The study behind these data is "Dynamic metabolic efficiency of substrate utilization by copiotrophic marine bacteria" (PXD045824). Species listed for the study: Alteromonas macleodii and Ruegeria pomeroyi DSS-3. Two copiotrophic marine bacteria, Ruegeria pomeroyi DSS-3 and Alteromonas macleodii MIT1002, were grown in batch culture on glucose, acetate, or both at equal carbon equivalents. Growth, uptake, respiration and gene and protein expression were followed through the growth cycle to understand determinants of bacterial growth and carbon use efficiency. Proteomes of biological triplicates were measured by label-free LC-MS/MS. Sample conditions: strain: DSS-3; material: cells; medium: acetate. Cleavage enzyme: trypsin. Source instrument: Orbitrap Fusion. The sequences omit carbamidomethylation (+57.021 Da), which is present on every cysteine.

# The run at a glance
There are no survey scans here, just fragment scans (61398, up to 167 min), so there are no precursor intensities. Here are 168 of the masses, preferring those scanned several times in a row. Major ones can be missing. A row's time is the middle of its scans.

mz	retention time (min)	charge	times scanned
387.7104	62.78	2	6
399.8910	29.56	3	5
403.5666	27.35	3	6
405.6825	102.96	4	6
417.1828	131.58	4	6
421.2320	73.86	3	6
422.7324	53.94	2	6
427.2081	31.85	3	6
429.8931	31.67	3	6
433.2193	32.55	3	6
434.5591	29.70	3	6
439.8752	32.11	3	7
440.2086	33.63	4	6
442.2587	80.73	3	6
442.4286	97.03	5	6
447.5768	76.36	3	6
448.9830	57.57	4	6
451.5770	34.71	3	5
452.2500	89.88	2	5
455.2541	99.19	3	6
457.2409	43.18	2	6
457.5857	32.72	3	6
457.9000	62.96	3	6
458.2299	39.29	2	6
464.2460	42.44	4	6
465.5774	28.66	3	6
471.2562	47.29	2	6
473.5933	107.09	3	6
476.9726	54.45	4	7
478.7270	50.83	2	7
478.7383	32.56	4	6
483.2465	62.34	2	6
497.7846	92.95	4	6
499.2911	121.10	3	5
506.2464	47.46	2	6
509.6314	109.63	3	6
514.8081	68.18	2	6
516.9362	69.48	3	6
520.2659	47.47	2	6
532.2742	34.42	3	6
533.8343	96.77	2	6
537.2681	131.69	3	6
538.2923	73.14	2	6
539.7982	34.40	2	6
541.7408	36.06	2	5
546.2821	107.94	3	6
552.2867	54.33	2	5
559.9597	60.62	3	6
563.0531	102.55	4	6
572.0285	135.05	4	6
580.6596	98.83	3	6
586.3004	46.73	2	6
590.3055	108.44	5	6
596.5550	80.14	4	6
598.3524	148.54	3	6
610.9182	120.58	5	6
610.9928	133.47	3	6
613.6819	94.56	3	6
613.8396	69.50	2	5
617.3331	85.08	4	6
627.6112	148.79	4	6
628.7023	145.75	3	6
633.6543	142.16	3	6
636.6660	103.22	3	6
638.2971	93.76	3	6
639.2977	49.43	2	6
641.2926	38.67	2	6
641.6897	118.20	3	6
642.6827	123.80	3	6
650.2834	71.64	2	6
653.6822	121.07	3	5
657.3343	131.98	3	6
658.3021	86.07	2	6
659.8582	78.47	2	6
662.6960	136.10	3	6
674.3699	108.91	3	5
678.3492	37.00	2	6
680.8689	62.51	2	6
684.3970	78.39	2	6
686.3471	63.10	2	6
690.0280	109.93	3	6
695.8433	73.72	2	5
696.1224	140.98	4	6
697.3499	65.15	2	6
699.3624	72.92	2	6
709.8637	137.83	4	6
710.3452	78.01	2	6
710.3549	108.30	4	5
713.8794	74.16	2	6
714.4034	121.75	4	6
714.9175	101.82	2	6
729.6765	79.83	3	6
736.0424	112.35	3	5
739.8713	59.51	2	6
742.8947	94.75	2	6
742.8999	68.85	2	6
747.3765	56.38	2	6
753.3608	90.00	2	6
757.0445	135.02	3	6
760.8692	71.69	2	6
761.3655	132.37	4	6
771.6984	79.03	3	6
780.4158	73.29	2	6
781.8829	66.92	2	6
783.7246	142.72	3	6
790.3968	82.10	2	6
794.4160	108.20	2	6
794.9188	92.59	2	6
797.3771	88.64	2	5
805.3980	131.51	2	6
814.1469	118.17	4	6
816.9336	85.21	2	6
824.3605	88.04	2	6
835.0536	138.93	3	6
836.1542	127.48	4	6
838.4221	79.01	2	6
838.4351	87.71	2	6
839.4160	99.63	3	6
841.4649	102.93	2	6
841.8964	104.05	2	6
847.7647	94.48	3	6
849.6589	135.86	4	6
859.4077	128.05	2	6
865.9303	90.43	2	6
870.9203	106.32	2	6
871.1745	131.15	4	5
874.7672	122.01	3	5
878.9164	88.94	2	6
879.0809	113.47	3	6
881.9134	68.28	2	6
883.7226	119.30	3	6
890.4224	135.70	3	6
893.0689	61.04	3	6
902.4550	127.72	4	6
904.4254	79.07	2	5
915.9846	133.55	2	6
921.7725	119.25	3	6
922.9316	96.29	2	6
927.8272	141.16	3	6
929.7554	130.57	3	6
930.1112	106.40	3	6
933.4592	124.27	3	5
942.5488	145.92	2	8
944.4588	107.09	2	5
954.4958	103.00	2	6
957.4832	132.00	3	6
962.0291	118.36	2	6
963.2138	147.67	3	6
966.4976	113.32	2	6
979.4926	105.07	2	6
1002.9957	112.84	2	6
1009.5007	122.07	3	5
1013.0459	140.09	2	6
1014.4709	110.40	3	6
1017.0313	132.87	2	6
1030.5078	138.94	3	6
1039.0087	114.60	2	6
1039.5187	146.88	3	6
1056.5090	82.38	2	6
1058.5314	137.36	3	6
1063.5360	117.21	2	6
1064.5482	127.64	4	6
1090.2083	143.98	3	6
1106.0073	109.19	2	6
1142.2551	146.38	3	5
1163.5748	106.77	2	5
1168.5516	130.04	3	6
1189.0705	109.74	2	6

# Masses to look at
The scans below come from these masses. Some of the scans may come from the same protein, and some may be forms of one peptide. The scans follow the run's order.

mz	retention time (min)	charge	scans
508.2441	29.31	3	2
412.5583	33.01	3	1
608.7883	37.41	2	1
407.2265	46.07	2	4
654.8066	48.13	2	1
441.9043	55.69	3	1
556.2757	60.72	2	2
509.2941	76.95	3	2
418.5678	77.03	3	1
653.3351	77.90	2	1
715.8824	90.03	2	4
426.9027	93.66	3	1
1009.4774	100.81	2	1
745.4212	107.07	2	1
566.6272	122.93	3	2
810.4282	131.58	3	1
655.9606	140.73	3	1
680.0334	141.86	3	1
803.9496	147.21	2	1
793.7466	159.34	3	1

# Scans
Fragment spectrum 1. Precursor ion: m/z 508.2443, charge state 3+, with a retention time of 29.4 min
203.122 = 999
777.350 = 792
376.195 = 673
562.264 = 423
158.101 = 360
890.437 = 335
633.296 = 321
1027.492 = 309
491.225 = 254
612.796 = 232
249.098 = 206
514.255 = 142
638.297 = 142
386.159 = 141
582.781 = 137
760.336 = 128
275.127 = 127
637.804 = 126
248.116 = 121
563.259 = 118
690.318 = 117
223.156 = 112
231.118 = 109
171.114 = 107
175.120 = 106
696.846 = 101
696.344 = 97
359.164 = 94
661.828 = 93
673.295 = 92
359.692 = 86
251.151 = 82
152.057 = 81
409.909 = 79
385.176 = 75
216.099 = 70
Peak labels:
y1 175.120
a2 203.122
internal SQ 216.099
internal HI-CO 223.156
b2 231.118
internal HI 251.151
internal HH 275.127
y3-NH3 359.164
y3 376.195
y4 491.225
y9^2 514.255
y5 562.264
y10^2 582.781
b5 633.296
y11-H2O^2 637.804
y11-NH3^2 638.297
y6-NH3 673.295
y6 690.318
y12^2 696.344
y12^2 isotope 696.846
y7-NH3 760.336
y7 777.350
y8 890.437
y9 1027.492
First choice: MVQHHISQADSNR
How sure: firm, 99%

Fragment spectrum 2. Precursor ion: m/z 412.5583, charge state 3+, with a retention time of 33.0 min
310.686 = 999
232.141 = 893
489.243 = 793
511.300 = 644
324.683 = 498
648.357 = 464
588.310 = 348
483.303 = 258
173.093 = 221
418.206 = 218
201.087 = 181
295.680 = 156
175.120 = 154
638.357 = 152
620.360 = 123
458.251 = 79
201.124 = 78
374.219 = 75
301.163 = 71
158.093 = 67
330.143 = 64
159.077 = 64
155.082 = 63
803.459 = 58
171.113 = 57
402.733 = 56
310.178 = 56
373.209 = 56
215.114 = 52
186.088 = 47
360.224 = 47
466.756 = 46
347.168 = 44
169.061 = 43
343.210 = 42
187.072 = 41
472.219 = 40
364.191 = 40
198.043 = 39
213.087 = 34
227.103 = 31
Peak labels:
y1-NH3 158.093
internal AD-CO 159.077
internal VA 171.113
y1 175.120
internal AD 187.072
y2-NH3 215.114
y2 232.141
b3 301.163
b6^2 324.683
y3-NH3 330.143
y3 347.168
b7^2 374.219
y4 418.206
y5-NH3 472.219
a5 483.303
y5 489.243
b5 511.300
y6 588.310
a6 620.360
b6 648.357
First choice: SGRPLHVAADGR
How sure: firm, 99%

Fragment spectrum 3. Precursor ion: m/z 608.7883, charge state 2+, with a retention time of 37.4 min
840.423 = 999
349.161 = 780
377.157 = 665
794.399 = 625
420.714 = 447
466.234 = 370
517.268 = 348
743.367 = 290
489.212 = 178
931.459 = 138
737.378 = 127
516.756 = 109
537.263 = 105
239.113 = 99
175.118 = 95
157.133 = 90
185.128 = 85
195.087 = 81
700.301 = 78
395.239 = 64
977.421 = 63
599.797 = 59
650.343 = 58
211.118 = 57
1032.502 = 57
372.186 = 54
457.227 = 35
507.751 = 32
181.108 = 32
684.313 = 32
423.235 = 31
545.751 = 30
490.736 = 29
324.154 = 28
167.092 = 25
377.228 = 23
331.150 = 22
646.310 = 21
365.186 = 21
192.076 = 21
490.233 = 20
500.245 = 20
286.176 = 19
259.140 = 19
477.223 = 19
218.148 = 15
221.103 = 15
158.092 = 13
Peak labels:
y1-NH3 158.092
y1 175.118
internal PPE 324.154
a4 349.161
y7^2 372.186
b4 377.157
y8^2 420.714
y5-NH3 500.245
y5 517.268
y6 646.310
b7 700.301
y7 743.367
y8 840.423
First choice: [Gln->pyro-Glu]-QGAHPPEPASSR
How sure: good, 90%
Probably co-isolated: ALTHGSISSSTR (2+, m/z 608.82): b2 185.128, b3 286.176, b4 423.235, y5 537.263, y6 650.343, y7 737.378, y8 794.399, y9 931.459, y10 1032.502

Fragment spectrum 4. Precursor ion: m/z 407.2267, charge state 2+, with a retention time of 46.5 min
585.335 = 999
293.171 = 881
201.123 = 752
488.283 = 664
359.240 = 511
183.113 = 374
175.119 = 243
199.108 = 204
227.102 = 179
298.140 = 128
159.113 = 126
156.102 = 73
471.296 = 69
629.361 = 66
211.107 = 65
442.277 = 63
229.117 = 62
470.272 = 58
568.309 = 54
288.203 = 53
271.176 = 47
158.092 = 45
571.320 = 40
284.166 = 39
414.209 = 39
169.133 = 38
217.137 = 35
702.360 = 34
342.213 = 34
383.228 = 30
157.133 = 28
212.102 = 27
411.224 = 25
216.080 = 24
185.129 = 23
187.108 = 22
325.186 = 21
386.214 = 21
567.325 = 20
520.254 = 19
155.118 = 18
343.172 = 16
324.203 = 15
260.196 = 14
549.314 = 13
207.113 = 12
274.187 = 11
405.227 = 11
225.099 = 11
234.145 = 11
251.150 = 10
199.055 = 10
Peak labels:
internal AI-CO 157.133
y1-NH3 158.092
y1 175.119
internal AI 185.129
internal PE-CO 199.108
a2 201.123
b2-H2O 211.107
internal PE 227.102
b2 229.117
y2-NH3 271.176
y5-H2O^2 284.166
y2 288.203
y5^2 293.171
internal PEA 298.140
y3-NH3 342.213
y3 359.240
internal PEAI 411.224
y4-H2O 470.272
y4 488.283
y5-H2O 567.325
y5-NH3 568.309
y5 585.335
First choice: EVPEAIR
How sure: good, 85%

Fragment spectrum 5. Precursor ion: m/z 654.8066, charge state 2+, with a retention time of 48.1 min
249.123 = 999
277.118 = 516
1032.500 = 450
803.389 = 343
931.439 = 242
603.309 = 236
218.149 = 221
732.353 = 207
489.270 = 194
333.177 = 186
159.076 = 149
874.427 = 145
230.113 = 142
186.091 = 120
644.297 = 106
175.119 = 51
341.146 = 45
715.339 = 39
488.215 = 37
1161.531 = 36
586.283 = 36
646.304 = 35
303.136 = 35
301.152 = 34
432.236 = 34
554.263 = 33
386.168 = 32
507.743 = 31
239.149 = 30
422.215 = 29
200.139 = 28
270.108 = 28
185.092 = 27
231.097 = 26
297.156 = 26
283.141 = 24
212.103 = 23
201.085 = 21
Peak labels:
internal TG 159.076
y2-H2O 200.139
internal AE 201.085
internal TGA-H2O 212.103
y2 218.149
internal TGA 230.113
internal ET 231.097
a2 249.123
b2 277.118
internal TGAA 301.152
y3 333.177
internal AAEN 386.168
b5-H2O 488.215
y5 489.270
y11-H2O^2 507.743
y6-NH3 586.283
y6 603.309
y7 732.353
y8 803.389
y9 874.427
y10 931.439
y11 1032.500
y12 1161.531
First choice: FETGAAENGVDAK
How sure: firm, 99%

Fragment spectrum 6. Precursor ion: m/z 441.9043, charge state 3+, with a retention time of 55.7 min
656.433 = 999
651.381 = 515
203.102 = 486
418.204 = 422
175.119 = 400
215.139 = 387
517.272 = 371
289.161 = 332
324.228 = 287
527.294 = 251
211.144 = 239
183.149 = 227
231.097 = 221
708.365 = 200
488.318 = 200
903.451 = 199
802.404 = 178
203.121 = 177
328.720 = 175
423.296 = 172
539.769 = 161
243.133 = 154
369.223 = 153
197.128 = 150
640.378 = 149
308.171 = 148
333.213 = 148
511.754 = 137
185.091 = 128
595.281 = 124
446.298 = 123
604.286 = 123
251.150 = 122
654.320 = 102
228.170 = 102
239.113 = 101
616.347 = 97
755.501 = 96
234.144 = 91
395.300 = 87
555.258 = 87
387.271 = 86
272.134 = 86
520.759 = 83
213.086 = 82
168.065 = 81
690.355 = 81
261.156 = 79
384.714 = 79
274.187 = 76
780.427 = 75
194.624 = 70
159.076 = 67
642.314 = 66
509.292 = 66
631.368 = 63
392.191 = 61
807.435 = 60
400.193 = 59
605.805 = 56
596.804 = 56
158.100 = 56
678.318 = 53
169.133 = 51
Peak labels:
y1 175.119
y2-NH3 272.134
y2 289.161
internal GLH 308.171
y3-H2O 400.193
y3 418.204
y9-H2O^2 511.754
y4 517.272
y9^2 520.759
y11-H2O^2 596.804
y11^2 605.805
y5 616.347
b7-H2O 690.355
b7 708.365
y7 802.404
b8 807.435
y8 903.451
First choice: IGLHTGEVVENR
How sure: firm, 99%
Probably co-isolated: TEYTIVR (2+, m/z 441.24): b2 231.097, y2 274.187, y3 387.271, y4 488.318, y5 651.381, y6 780.427

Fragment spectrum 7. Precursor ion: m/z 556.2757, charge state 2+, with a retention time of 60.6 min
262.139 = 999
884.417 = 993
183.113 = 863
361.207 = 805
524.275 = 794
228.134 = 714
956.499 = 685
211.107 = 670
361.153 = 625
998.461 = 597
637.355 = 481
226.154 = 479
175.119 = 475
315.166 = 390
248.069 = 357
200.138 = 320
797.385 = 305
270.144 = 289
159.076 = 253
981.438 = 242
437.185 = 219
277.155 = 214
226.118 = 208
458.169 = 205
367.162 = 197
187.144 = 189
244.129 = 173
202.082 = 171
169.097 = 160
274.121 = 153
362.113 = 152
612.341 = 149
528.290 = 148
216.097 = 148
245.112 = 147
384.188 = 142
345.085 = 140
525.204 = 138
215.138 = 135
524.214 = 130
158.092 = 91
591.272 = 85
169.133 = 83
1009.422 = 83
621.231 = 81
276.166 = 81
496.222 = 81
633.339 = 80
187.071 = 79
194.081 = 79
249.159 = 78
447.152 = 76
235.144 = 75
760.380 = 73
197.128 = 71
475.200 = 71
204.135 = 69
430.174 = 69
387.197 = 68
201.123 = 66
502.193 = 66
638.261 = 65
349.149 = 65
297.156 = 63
Peak labels:
a2 200.138
internal NS 202.082
b2-NH3 211.107
b2 228.134
y2-H2O 244.129
y2-NH3 245.112
internal SC 248.069
internal LY-CO 249.159
y2 262.139
internal CL 274.121
internal LY 277.155
b3-H2O 297.156
b3 315.166
internal SCL 361.153
y3 361.207
internal NSC 362.113
internal CLY 437.185
b4-NH3 458.169
b4 475.200
internal SCLY 524.214
y4 524.275
y5 637.355
y6 797.385
y7 884.417
y8-NH3 981.438
y8 998.461
First choice: LNSCLYVDK
How sure: firm, 99%

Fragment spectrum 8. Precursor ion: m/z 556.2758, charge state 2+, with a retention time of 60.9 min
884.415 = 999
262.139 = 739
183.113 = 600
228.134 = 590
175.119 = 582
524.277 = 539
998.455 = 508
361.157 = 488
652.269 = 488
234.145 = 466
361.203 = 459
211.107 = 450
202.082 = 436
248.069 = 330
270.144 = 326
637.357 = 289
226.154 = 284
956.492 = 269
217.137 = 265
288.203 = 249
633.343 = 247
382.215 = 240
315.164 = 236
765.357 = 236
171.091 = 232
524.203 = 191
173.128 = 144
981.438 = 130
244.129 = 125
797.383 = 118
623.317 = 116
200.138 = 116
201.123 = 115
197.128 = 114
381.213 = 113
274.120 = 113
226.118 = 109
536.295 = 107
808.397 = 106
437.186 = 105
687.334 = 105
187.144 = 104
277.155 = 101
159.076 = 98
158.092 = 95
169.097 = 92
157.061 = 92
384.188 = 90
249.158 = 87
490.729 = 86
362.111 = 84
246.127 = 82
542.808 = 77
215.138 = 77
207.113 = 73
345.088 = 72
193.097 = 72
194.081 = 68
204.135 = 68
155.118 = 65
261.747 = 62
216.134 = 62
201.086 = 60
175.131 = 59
The same precursor as scan 7 and at about the same time. Shared peaks include that scan's b3, y2, y3, y4, y5, y6, y7 and y8.
Peak labels:
a2 200.138
b2-NH3 211.107
b2 228.134
y2-H2O 244.129
y2 262.139
b3 315.164
y3 361.203
internal NSC 362.111
internal CLY 437.186
y8-H2O^2 490.729
y4 524.277
y5 637.357
y6 797.383
y7 884.415
y8-NH3 981.438
y8 998.455
First choice: LNSCLYVDK
How sure: firm, 99%

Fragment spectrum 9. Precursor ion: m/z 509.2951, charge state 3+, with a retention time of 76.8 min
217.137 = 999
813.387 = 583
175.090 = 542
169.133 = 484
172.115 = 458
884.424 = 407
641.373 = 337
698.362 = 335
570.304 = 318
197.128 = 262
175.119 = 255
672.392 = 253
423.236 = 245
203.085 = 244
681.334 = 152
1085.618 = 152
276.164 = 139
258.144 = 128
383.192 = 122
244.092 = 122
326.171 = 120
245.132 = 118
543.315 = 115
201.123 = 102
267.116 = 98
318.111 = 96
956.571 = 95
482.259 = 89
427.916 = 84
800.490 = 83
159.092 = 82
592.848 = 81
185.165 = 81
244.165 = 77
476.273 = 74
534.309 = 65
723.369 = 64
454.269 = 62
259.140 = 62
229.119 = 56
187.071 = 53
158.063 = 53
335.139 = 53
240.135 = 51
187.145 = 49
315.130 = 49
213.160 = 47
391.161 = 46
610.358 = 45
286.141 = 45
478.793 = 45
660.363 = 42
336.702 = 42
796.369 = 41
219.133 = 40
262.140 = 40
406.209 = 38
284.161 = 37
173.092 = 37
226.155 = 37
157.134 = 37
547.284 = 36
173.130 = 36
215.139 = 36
Peak labels:
a2 217.137
b2 245.132
y2-H2O 258.144
internal PVS 284.161
internal VEG 286.141
internal PVE 326.171
y6^2 336.702
internal PVEG 383.192
y12^3 427.916
y4 476.273
y9^2 478.793
internal PVEGV 482.259
y10-H2O^2 534.309
y10^2 543.315
b5 570.304
y11^2 592.848
internal PVEGVK 610.358
y12^2 641.373
y6 672.392
y7 800.490
y9 956.571
y10 1085.618
First choice: MIPVEGVKPVSIEK
How sure: firm, 99%
Probably co-isolated: MADQFFTR (2+, m/z 508.24): y1 175.119, b2 203.085, b3 318.111, y3 423.236, y5 698.362, y6 813.387, y7 884.424

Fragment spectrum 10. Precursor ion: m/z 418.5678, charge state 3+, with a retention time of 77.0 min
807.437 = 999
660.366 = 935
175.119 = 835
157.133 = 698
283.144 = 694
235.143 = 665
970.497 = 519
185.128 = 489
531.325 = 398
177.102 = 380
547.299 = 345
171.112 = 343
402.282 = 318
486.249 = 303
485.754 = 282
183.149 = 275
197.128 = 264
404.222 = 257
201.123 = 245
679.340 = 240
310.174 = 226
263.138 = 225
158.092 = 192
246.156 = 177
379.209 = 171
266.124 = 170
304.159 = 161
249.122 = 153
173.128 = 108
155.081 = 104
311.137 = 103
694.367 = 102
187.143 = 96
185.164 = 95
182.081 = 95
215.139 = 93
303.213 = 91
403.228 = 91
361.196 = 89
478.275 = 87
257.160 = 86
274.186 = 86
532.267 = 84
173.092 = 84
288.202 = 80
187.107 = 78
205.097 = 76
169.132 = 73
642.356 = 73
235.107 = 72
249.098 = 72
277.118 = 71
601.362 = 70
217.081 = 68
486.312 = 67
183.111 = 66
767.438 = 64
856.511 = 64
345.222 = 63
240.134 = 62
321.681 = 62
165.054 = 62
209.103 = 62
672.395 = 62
Peak labels:
a2 157.133
b2 185.128
y4-H2O^2 257.160
y2 303.213
y5-H2O^2 321.681
y3 402.282
y6^2 404.222
y7^2 485.754
y4 531.325
y5-H2O 642.356
y5 660.366
y6 807.437
y7 970.497
First choice: LAVYFEEVRK
How sure: firm, 99%

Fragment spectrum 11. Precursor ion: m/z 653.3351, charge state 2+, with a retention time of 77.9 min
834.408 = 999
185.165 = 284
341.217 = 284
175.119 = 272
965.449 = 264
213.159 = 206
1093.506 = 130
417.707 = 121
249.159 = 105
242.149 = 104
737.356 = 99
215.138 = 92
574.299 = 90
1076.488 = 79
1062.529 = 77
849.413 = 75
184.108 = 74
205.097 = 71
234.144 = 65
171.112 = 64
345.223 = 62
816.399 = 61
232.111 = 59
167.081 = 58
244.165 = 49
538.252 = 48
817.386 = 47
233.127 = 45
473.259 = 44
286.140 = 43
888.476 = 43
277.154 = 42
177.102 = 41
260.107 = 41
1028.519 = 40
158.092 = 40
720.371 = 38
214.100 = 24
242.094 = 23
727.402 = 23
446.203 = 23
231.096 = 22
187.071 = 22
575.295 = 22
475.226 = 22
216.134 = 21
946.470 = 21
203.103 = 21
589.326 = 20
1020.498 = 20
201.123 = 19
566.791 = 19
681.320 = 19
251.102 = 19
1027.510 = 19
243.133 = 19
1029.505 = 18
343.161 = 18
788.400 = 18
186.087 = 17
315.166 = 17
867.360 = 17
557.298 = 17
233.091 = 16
Peak labels:
y1-NH3 158.092
y1 175.119
a2 185.165
internal GQ 186.087
b2 213.159
internal QM-CO 232.111
internal LQ 242.149
internal QM 260.107
b3 341.217
internal QVD 343.161
y7^2 417.707
internal PYGQ 446.203
y9-H2O^2 538.252
y6 737.356
y7-H2O 816.399
y7-NH3 817.386
y7 834.408
y8 965.449
y9-NH3 1076.488
y9 1093.506
First choice: VLQMPYGQVDR
How sure: firm, 99%

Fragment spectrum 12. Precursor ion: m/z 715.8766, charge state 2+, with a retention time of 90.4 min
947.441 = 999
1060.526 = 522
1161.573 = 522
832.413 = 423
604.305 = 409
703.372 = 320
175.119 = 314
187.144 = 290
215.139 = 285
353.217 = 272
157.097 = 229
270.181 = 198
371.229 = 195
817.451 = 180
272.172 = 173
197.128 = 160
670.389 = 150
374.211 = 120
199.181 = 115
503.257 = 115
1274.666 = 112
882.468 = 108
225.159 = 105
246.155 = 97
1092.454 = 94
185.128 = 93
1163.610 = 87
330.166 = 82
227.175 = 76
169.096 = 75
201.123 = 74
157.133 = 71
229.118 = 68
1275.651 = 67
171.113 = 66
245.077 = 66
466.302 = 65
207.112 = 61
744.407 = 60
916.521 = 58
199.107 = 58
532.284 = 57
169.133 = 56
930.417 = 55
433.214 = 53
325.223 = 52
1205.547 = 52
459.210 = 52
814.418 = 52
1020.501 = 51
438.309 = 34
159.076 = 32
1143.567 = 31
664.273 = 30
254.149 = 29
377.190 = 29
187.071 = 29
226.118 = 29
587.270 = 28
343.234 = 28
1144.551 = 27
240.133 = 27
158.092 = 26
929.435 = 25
Peak labels:
b2 157.097
y1-NH3 158.092
y1 175.119
internal LT-CO 187.144
internal LT-H2O 197.128
internal VT 201.123
internal LT 215.139
internal LD 229.118
internal DE 245.077
y2 246.155
b3 270.181
internal TLD 330.166
a4 343.234
b4-H2O 353.217
b4 371.229
y3 374.211
internal TLDE 459.210
b5-H2O 466.302
y4 503.257
y5 604.305
y6 703.372
y7 832.413
y8-H2O 929.435
y8-NH3 930.417
y8 947.441
y9 1060.526
y10-H2O 1143.567
y10-NH3 1144.551
y10 1161.573
y11 1274.666
First choice: GVLTLDEVTEQAR
How sure: firm, 99%
Probably co-isolated: ALSDQVTAIVGGSGR (2+, m/z 715.88): b2 185.128, y5 433.214, y6 532.284, y9 817.451, y10 916.521

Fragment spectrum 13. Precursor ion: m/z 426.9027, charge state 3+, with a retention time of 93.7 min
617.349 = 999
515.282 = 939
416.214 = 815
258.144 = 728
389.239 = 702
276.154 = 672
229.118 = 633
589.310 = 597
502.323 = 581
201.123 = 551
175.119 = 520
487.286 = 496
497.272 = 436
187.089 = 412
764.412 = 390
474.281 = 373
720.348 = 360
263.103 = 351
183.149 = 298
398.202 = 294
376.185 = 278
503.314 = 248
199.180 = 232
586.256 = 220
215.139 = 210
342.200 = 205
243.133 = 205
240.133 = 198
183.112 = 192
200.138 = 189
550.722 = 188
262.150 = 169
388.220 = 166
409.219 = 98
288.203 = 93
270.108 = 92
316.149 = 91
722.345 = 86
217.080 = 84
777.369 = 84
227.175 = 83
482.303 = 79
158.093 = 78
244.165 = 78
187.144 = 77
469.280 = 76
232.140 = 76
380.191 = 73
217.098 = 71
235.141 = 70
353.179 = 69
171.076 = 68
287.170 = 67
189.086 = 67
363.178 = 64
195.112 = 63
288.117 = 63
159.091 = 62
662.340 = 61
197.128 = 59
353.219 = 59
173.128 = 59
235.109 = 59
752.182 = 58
Peak labels:
b2-NH3 183.112
internal SE-CO 189.086
internal LL-CO 199.180
b2 200.138
internal EV-CO 201.123
internal LE-CO 215.139
internal SE 217.080
internal LL 227.175
internal EV 229.118
internal FD-CO 235.109
internal LE 243.133
b5^2 258.144
internal FD 263.103
internal ASE-H2O 270.108
y2 276.154
b3 287.170
internal ASE 288.117
internal SEV 316.149
internal DLL 342.200
internal EVF 376.185
b7-H2O^2 380.191
a4 388.220
y3 389.239
b4-H2O 398.202
b4 416.214
a5 487.286
b5-H2O 497.272
y4 502.323
b5 515.282
y5 617.349
b6 662.340
y6 764.412
b7 777.369
First choice: KASEVFDLLEK
How sure: firm, 99%

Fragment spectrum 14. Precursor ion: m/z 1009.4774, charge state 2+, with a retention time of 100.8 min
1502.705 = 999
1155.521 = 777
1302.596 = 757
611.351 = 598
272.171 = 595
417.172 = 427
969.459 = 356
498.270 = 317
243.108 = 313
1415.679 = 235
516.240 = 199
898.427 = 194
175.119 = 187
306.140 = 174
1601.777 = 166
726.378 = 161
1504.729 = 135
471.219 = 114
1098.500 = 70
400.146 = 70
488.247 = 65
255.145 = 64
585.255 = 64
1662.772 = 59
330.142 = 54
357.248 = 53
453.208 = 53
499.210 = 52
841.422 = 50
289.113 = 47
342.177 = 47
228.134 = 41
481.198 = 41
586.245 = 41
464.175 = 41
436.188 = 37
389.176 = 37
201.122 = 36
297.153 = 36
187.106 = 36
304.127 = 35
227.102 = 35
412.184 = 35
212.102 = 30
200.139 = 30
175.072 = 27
Peak labels:
b2 175.072
y1 175.119
internal VS 187.106
internal QV-CO 200.139
internal SL 201.122
internal PE 227.102
internal QV 228.134
internal NQ 243.108
y2-NH3 255.145
y2 272.171
b3 289.113
internal SNQ 330.142
internal NQV 342.177
a4 389.176
b4-NH3 400.146
b4 417.172
a5 488.247
y4 498.270
b5-NH3 499.210
b5 516.240
b6-H2O 585.255
b6-NH3 586.245
y5 611.351
y6 726.378
y8 898.427
y9 969.459
y10 1098.500
y11 1155.521
y12 1302.596
y13 1415.679
y14 1502.705
y15 1601.777
First choice: SSNQVSLFGEAGDDLPEPR
How sure: firm, 99%

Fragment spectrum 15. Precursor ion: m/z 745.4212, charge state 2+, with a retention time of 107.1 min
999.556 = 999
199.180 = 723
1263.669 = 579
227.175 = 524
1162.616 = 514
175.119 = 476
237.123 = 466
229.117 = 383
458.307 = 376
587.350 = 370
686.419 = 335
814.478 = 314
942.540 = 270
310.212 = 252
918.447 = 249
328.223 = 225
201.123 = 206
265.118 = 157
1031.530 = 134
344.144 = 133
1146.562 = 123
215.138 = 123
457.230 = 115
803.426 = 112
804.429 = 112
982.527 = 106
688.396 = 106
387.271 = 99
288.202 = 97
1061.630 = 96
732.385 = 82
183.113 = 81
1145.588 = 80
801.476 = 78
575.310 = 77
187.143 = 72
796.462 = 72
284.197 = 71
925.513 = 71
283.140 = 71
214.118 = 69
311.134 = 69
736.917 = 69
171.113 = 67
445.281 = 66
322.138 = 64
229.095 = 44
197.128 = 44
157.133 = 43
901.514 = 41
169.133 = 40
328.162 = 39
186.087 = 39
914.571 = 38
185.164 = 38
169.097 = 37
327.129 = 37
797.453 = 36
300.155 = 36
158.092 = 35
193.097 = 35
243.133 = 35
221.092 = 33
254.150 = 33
Peak labels:
y1-NH3 158.092
internal GL 171.113
y1 175.119
internal GQ 186.087
internal LT-CO 187.143
internal YG-CO 193.097
internal LT-H2O 197.128
a2 199.180
internal LT 215.138
internal YG 221.092
b2 227.175
internal TY-CO 237.123
internal TY 265.118
internal GLL 284.197
y2 288.202
internal EGL 300.155
b3-H2O 310.212
internal TYG 322.138
b3 328.223
y4 458.307
y5 587.350
y6 686.419
y7-H2O 796.462
y7-NH3 797.453
b7 804.429
y7 814.478
y8-NH3 925.513
y8 942.540
y9-NH3 982.527
y9 999.556
y10-NH3 1145.588
y10 1162.616
y11 1263.669
First choice: LLTYGQQVEGLLR
How sure: firm, 99%
Probably co-isolated: IDLDIDATEDLVR (2+, m/z 744.38): b2 229.117, y3 387.271, b4 457.230, y6 732.385, y7 803.426, y8 918.447, y9 1031.530, y10 1146.562

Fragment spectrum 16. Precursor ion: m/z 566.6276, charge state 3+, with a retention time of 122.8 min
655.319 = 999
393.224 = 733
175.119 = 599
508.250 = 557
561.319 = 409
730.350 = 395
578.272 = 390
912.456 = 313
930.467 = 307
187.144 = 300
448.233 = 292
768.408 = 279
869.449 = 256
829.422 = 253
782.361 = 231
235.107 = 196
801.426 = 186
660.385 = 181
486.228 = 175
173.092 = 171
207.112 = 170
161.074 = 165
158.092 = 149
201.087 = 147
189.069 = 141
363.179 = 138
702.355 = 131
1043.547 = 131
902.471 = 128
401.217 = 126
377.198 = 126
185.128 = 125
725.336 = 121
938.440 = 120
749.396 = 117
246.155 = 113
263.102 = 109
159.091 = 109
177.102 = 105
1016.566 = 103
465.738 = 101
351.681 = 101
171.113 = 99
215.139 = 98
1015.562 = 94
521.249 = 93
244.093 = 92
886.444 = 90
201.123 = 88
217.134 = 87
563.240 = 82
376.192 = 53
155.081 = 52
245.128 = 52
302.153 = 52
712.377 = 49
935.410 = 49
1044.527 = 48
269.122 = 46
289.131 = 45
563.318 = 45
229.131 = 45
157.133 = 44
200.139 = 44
Peak labels:
y1-NH3 158.092
a2 173.092
y1 175.119
internal TL-CO 187.144
b2 201.087
internal VT 201.123
internal TL 215.139
internal PF-CO 217.134
y2-NH3 229.131
b4-NH3^2 235.107
internal PF 245.128
y2 246.155
internal FD 263.102
y3 393.224
b8^2 465.738
b4 486.228
y4 508.250
y5 655.319
a6 702.355
b6 730.350
y12^2 749.396
y6 768.408
a7 801.426
b7 829.422
y7 869.449
a8 902.471
b8-H2O 912.456
b8 930.467
a9 1015.562
a9 isotope 1016.566
b9 1043.547
First choice: AEERPFVTLFDFAR
How sure: firm, 99%
Probably co-isolated: YAAGGMELDQVIAAMR (3+, m/z 565.95): y3 377.198, y4 448.233, y5 561.319, y6 660.385

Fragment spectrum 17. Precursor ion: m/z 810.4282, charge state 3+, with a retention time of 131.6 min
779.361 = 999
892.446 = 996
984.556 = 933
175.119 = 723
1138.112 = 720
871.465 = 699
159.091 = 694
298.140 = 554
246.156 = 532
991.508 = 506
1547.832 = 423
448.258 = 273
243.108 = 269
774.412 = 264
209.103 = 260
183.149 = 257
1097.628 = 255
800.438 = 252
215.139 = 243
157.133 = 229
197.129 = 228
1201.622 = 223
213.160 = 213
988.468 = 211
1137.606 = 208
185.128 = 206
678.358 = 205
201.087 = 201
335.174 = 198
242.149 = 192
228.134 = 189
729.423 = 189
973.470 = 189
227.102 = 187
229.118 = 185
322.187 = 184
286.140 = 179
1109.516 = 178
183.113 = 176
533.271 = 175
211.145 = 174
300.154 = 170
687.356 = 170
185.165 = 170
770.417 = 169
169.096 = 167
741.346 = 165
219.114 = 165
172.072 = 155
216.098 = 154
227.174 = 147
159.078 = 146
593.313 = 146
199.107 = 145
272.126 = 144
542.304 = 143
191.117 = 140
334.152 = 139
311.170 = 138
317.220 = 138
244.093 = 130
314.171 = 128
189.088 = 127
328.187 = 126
Peak labels: no assignments
First choice: unidentified
A peptide near this m/z would explain some peaks: KAMLQDIAILTGGQVISEDLGMK (3+, m/z 811.10): y3 335.174, y4 448.258, y7 779.361, b7 800.438, b8 871.465, y8 892.446, b9 984.556, y9 991.508

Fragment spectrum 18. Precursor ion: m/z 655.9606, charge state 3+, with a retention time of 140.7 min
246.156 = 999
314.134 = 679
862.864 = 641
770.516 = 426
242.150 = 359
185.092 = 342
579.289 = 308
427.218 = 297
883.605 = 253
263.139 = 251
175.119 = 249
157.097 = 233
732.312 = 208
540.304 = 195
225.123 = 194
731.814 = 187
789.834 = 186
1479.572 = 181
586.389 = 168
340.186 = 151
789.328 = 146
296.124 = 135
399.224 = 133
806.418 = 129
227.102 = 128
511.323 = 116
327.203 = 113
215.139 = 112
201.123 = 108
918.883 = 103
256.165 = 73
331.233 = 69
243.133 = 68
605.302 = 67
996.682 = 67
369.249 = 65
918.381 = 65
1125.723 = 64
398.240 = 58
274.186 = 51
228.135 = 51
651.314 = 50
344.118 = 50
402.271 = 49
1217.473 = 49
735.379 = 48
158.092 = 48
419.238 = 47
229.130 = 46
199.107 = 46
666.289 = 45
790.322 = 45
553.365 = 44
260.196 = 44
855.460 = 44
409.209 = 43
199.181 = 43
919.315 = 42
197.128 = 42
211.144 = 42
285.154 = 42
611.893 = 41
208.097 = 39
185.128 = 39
Peak labels: no assignments
First choice: unknown
A peptide near this m/z would explain some peaks: SPELLIAALAALK (2+, m/z 655.41): b2 185.092, y2 260.196, b3 314.134, y3 331.233, y4 402.271, b4 427.218, b5 540.304, y6 586.389, y8 770.516, y10 996.682, y11 1125.723

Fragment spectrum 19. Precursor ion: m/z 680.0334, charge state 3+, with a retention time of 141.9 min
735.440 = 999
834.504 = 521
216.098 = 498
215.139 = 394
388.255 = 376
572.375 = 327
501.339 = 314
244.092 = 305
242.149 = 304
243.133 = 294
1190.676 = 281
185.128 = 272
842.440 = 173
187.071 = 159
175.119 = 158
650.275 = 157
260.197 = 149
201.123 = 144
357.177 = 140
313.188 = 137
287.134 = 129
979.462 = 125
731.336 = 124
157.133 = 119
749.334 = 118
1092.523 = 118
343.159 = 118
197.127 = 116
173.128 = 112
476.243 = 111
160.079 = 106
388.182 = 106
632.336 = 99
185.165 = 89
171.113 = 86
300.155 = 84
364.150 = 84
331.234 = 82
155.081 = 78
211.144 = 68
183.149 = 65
Peak labels:
internal AL-CO 157.133
internal LG 171.113
internal AL 185.128
internal GE 187.071
internal EL-CO 215.139
b2 216.098
internal ALG 242.149
internal EL 243.133
internal GGE 244.092
y2 260.197
b3 287.134
internal GEL 300.155
internal VVGG 313.188
y3 331.234
internal VGGE 343.159
internal GGEL 357.177
internal TFD 364.150
b4 388.182
y4 388.255
y5 501.339
y6 572.375
b6 650.275
b7-H2O 731.336
y7 735.440
y8 834.504
y12 1190.676
First choice: SQATFDVVGGELVYALGALK
How sure: firm, 99%

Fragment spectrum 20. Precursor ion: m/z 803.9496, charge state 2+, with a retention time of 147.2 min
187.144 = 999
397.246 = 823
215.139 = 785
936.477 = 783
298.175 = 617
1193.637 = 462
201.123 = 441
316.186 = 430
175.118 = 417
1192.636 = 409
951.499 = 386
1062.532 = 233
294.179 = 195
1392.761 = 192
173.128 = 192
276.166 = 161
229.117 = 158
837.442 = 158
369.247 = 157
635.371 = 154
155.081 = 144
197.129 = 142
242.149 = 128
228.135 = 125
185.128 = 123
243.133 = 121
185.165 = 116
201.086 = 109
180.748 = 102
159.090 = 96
Peak labels:
internal TV-CO 173.128
a2 187.144
b2-H2O 197.129
internal TV 201.123
b2 215.139
internal DL 229.117
internal IQ 242.149
y2 294.179
b3-H2O 298.175
b3 316.186
b4-H2O 397.246
y5 635.371
y7 837.442
y8 951.499
y9-NH3 1062.532
y10 1192.636
y10 isotope 1193.637
y12 1392.761
First choice: TLTVIQNAMDLIFK
How sure: firm, 99%

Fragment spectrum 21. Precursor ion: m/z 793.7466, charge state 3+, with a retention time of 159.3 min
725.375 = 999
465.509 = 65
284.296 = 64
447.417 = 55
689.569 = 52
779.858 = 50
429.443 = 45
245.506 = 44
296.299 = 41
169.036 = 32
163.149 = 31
Peak labels: no assignments
First choice: unidentified

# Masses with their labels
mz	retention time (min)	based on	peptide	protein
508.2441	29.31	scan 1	MVQHHISQADSNR	Adenylate/guanylate cyclase (Q5LP72)
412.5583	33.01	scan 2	SGRPLHVAADGR	dnaE
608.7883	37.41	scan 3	[Gln->pyro-Glu]-QGAHPPEPASSR	dnaE
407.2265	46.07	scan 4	EVPEAIR	rpsE
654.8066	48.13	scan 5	FETGAAENGVDAK	dnaE
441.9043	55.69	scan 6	IGLHTGEVVENR	Adenylate/guanylate cyclase (Q5LP72)
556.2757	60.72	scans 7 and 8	LNSCLYVDK	dnaE
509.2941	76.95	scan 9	MIPVEGVKPVSIEK	dnaE
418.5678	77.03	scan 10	LAVYFEEVRK	dnaE
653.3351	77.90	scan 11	VLQMPYGQVDR	dnaE
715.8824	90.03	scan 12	GVLTLDEVTEQAR	dnaE
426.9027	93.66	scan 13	KASEVFDLLEK	dnaE
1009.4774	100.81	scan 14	SSNQVSLFGEAGDDLPEPR	dnaE
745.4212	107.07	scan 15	LLTYGQQVEGLLR	dnaE
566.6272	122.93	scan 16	AEERPFVTLFDFAR	dnaE
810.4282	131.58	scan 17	not assigned	-
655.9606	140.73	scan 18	not assigned	-
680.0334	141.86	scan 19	SQATFDVVGGELVYALGALK	dnaE
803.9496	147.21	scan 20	TLTVIQNAMDLIFK	dnaE
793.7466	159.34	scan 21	not assigned	-

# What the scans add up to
- Scans 1 and 6: 2 peptides of Adenylate/guanylate cyclase (SPO2978, Q5LP72). These scans cover residues 117-129 and 243-254 of its 319 residues.
- Scans 2, 3, 5, 7, 8, 9, 10, 11, 12, 13, 14, 15, 16, 19 and 20: 14 peptides of DNA polymerase III subunit alpha (dnaE, Q5LVP4). These scans cover residues 106-114, 450-460, 464-477, 498-510, 565-590, 737-760, 807-816, 830-849, 864-875, 884-897, 947-965 and 1005-1017 of its 1187 residues.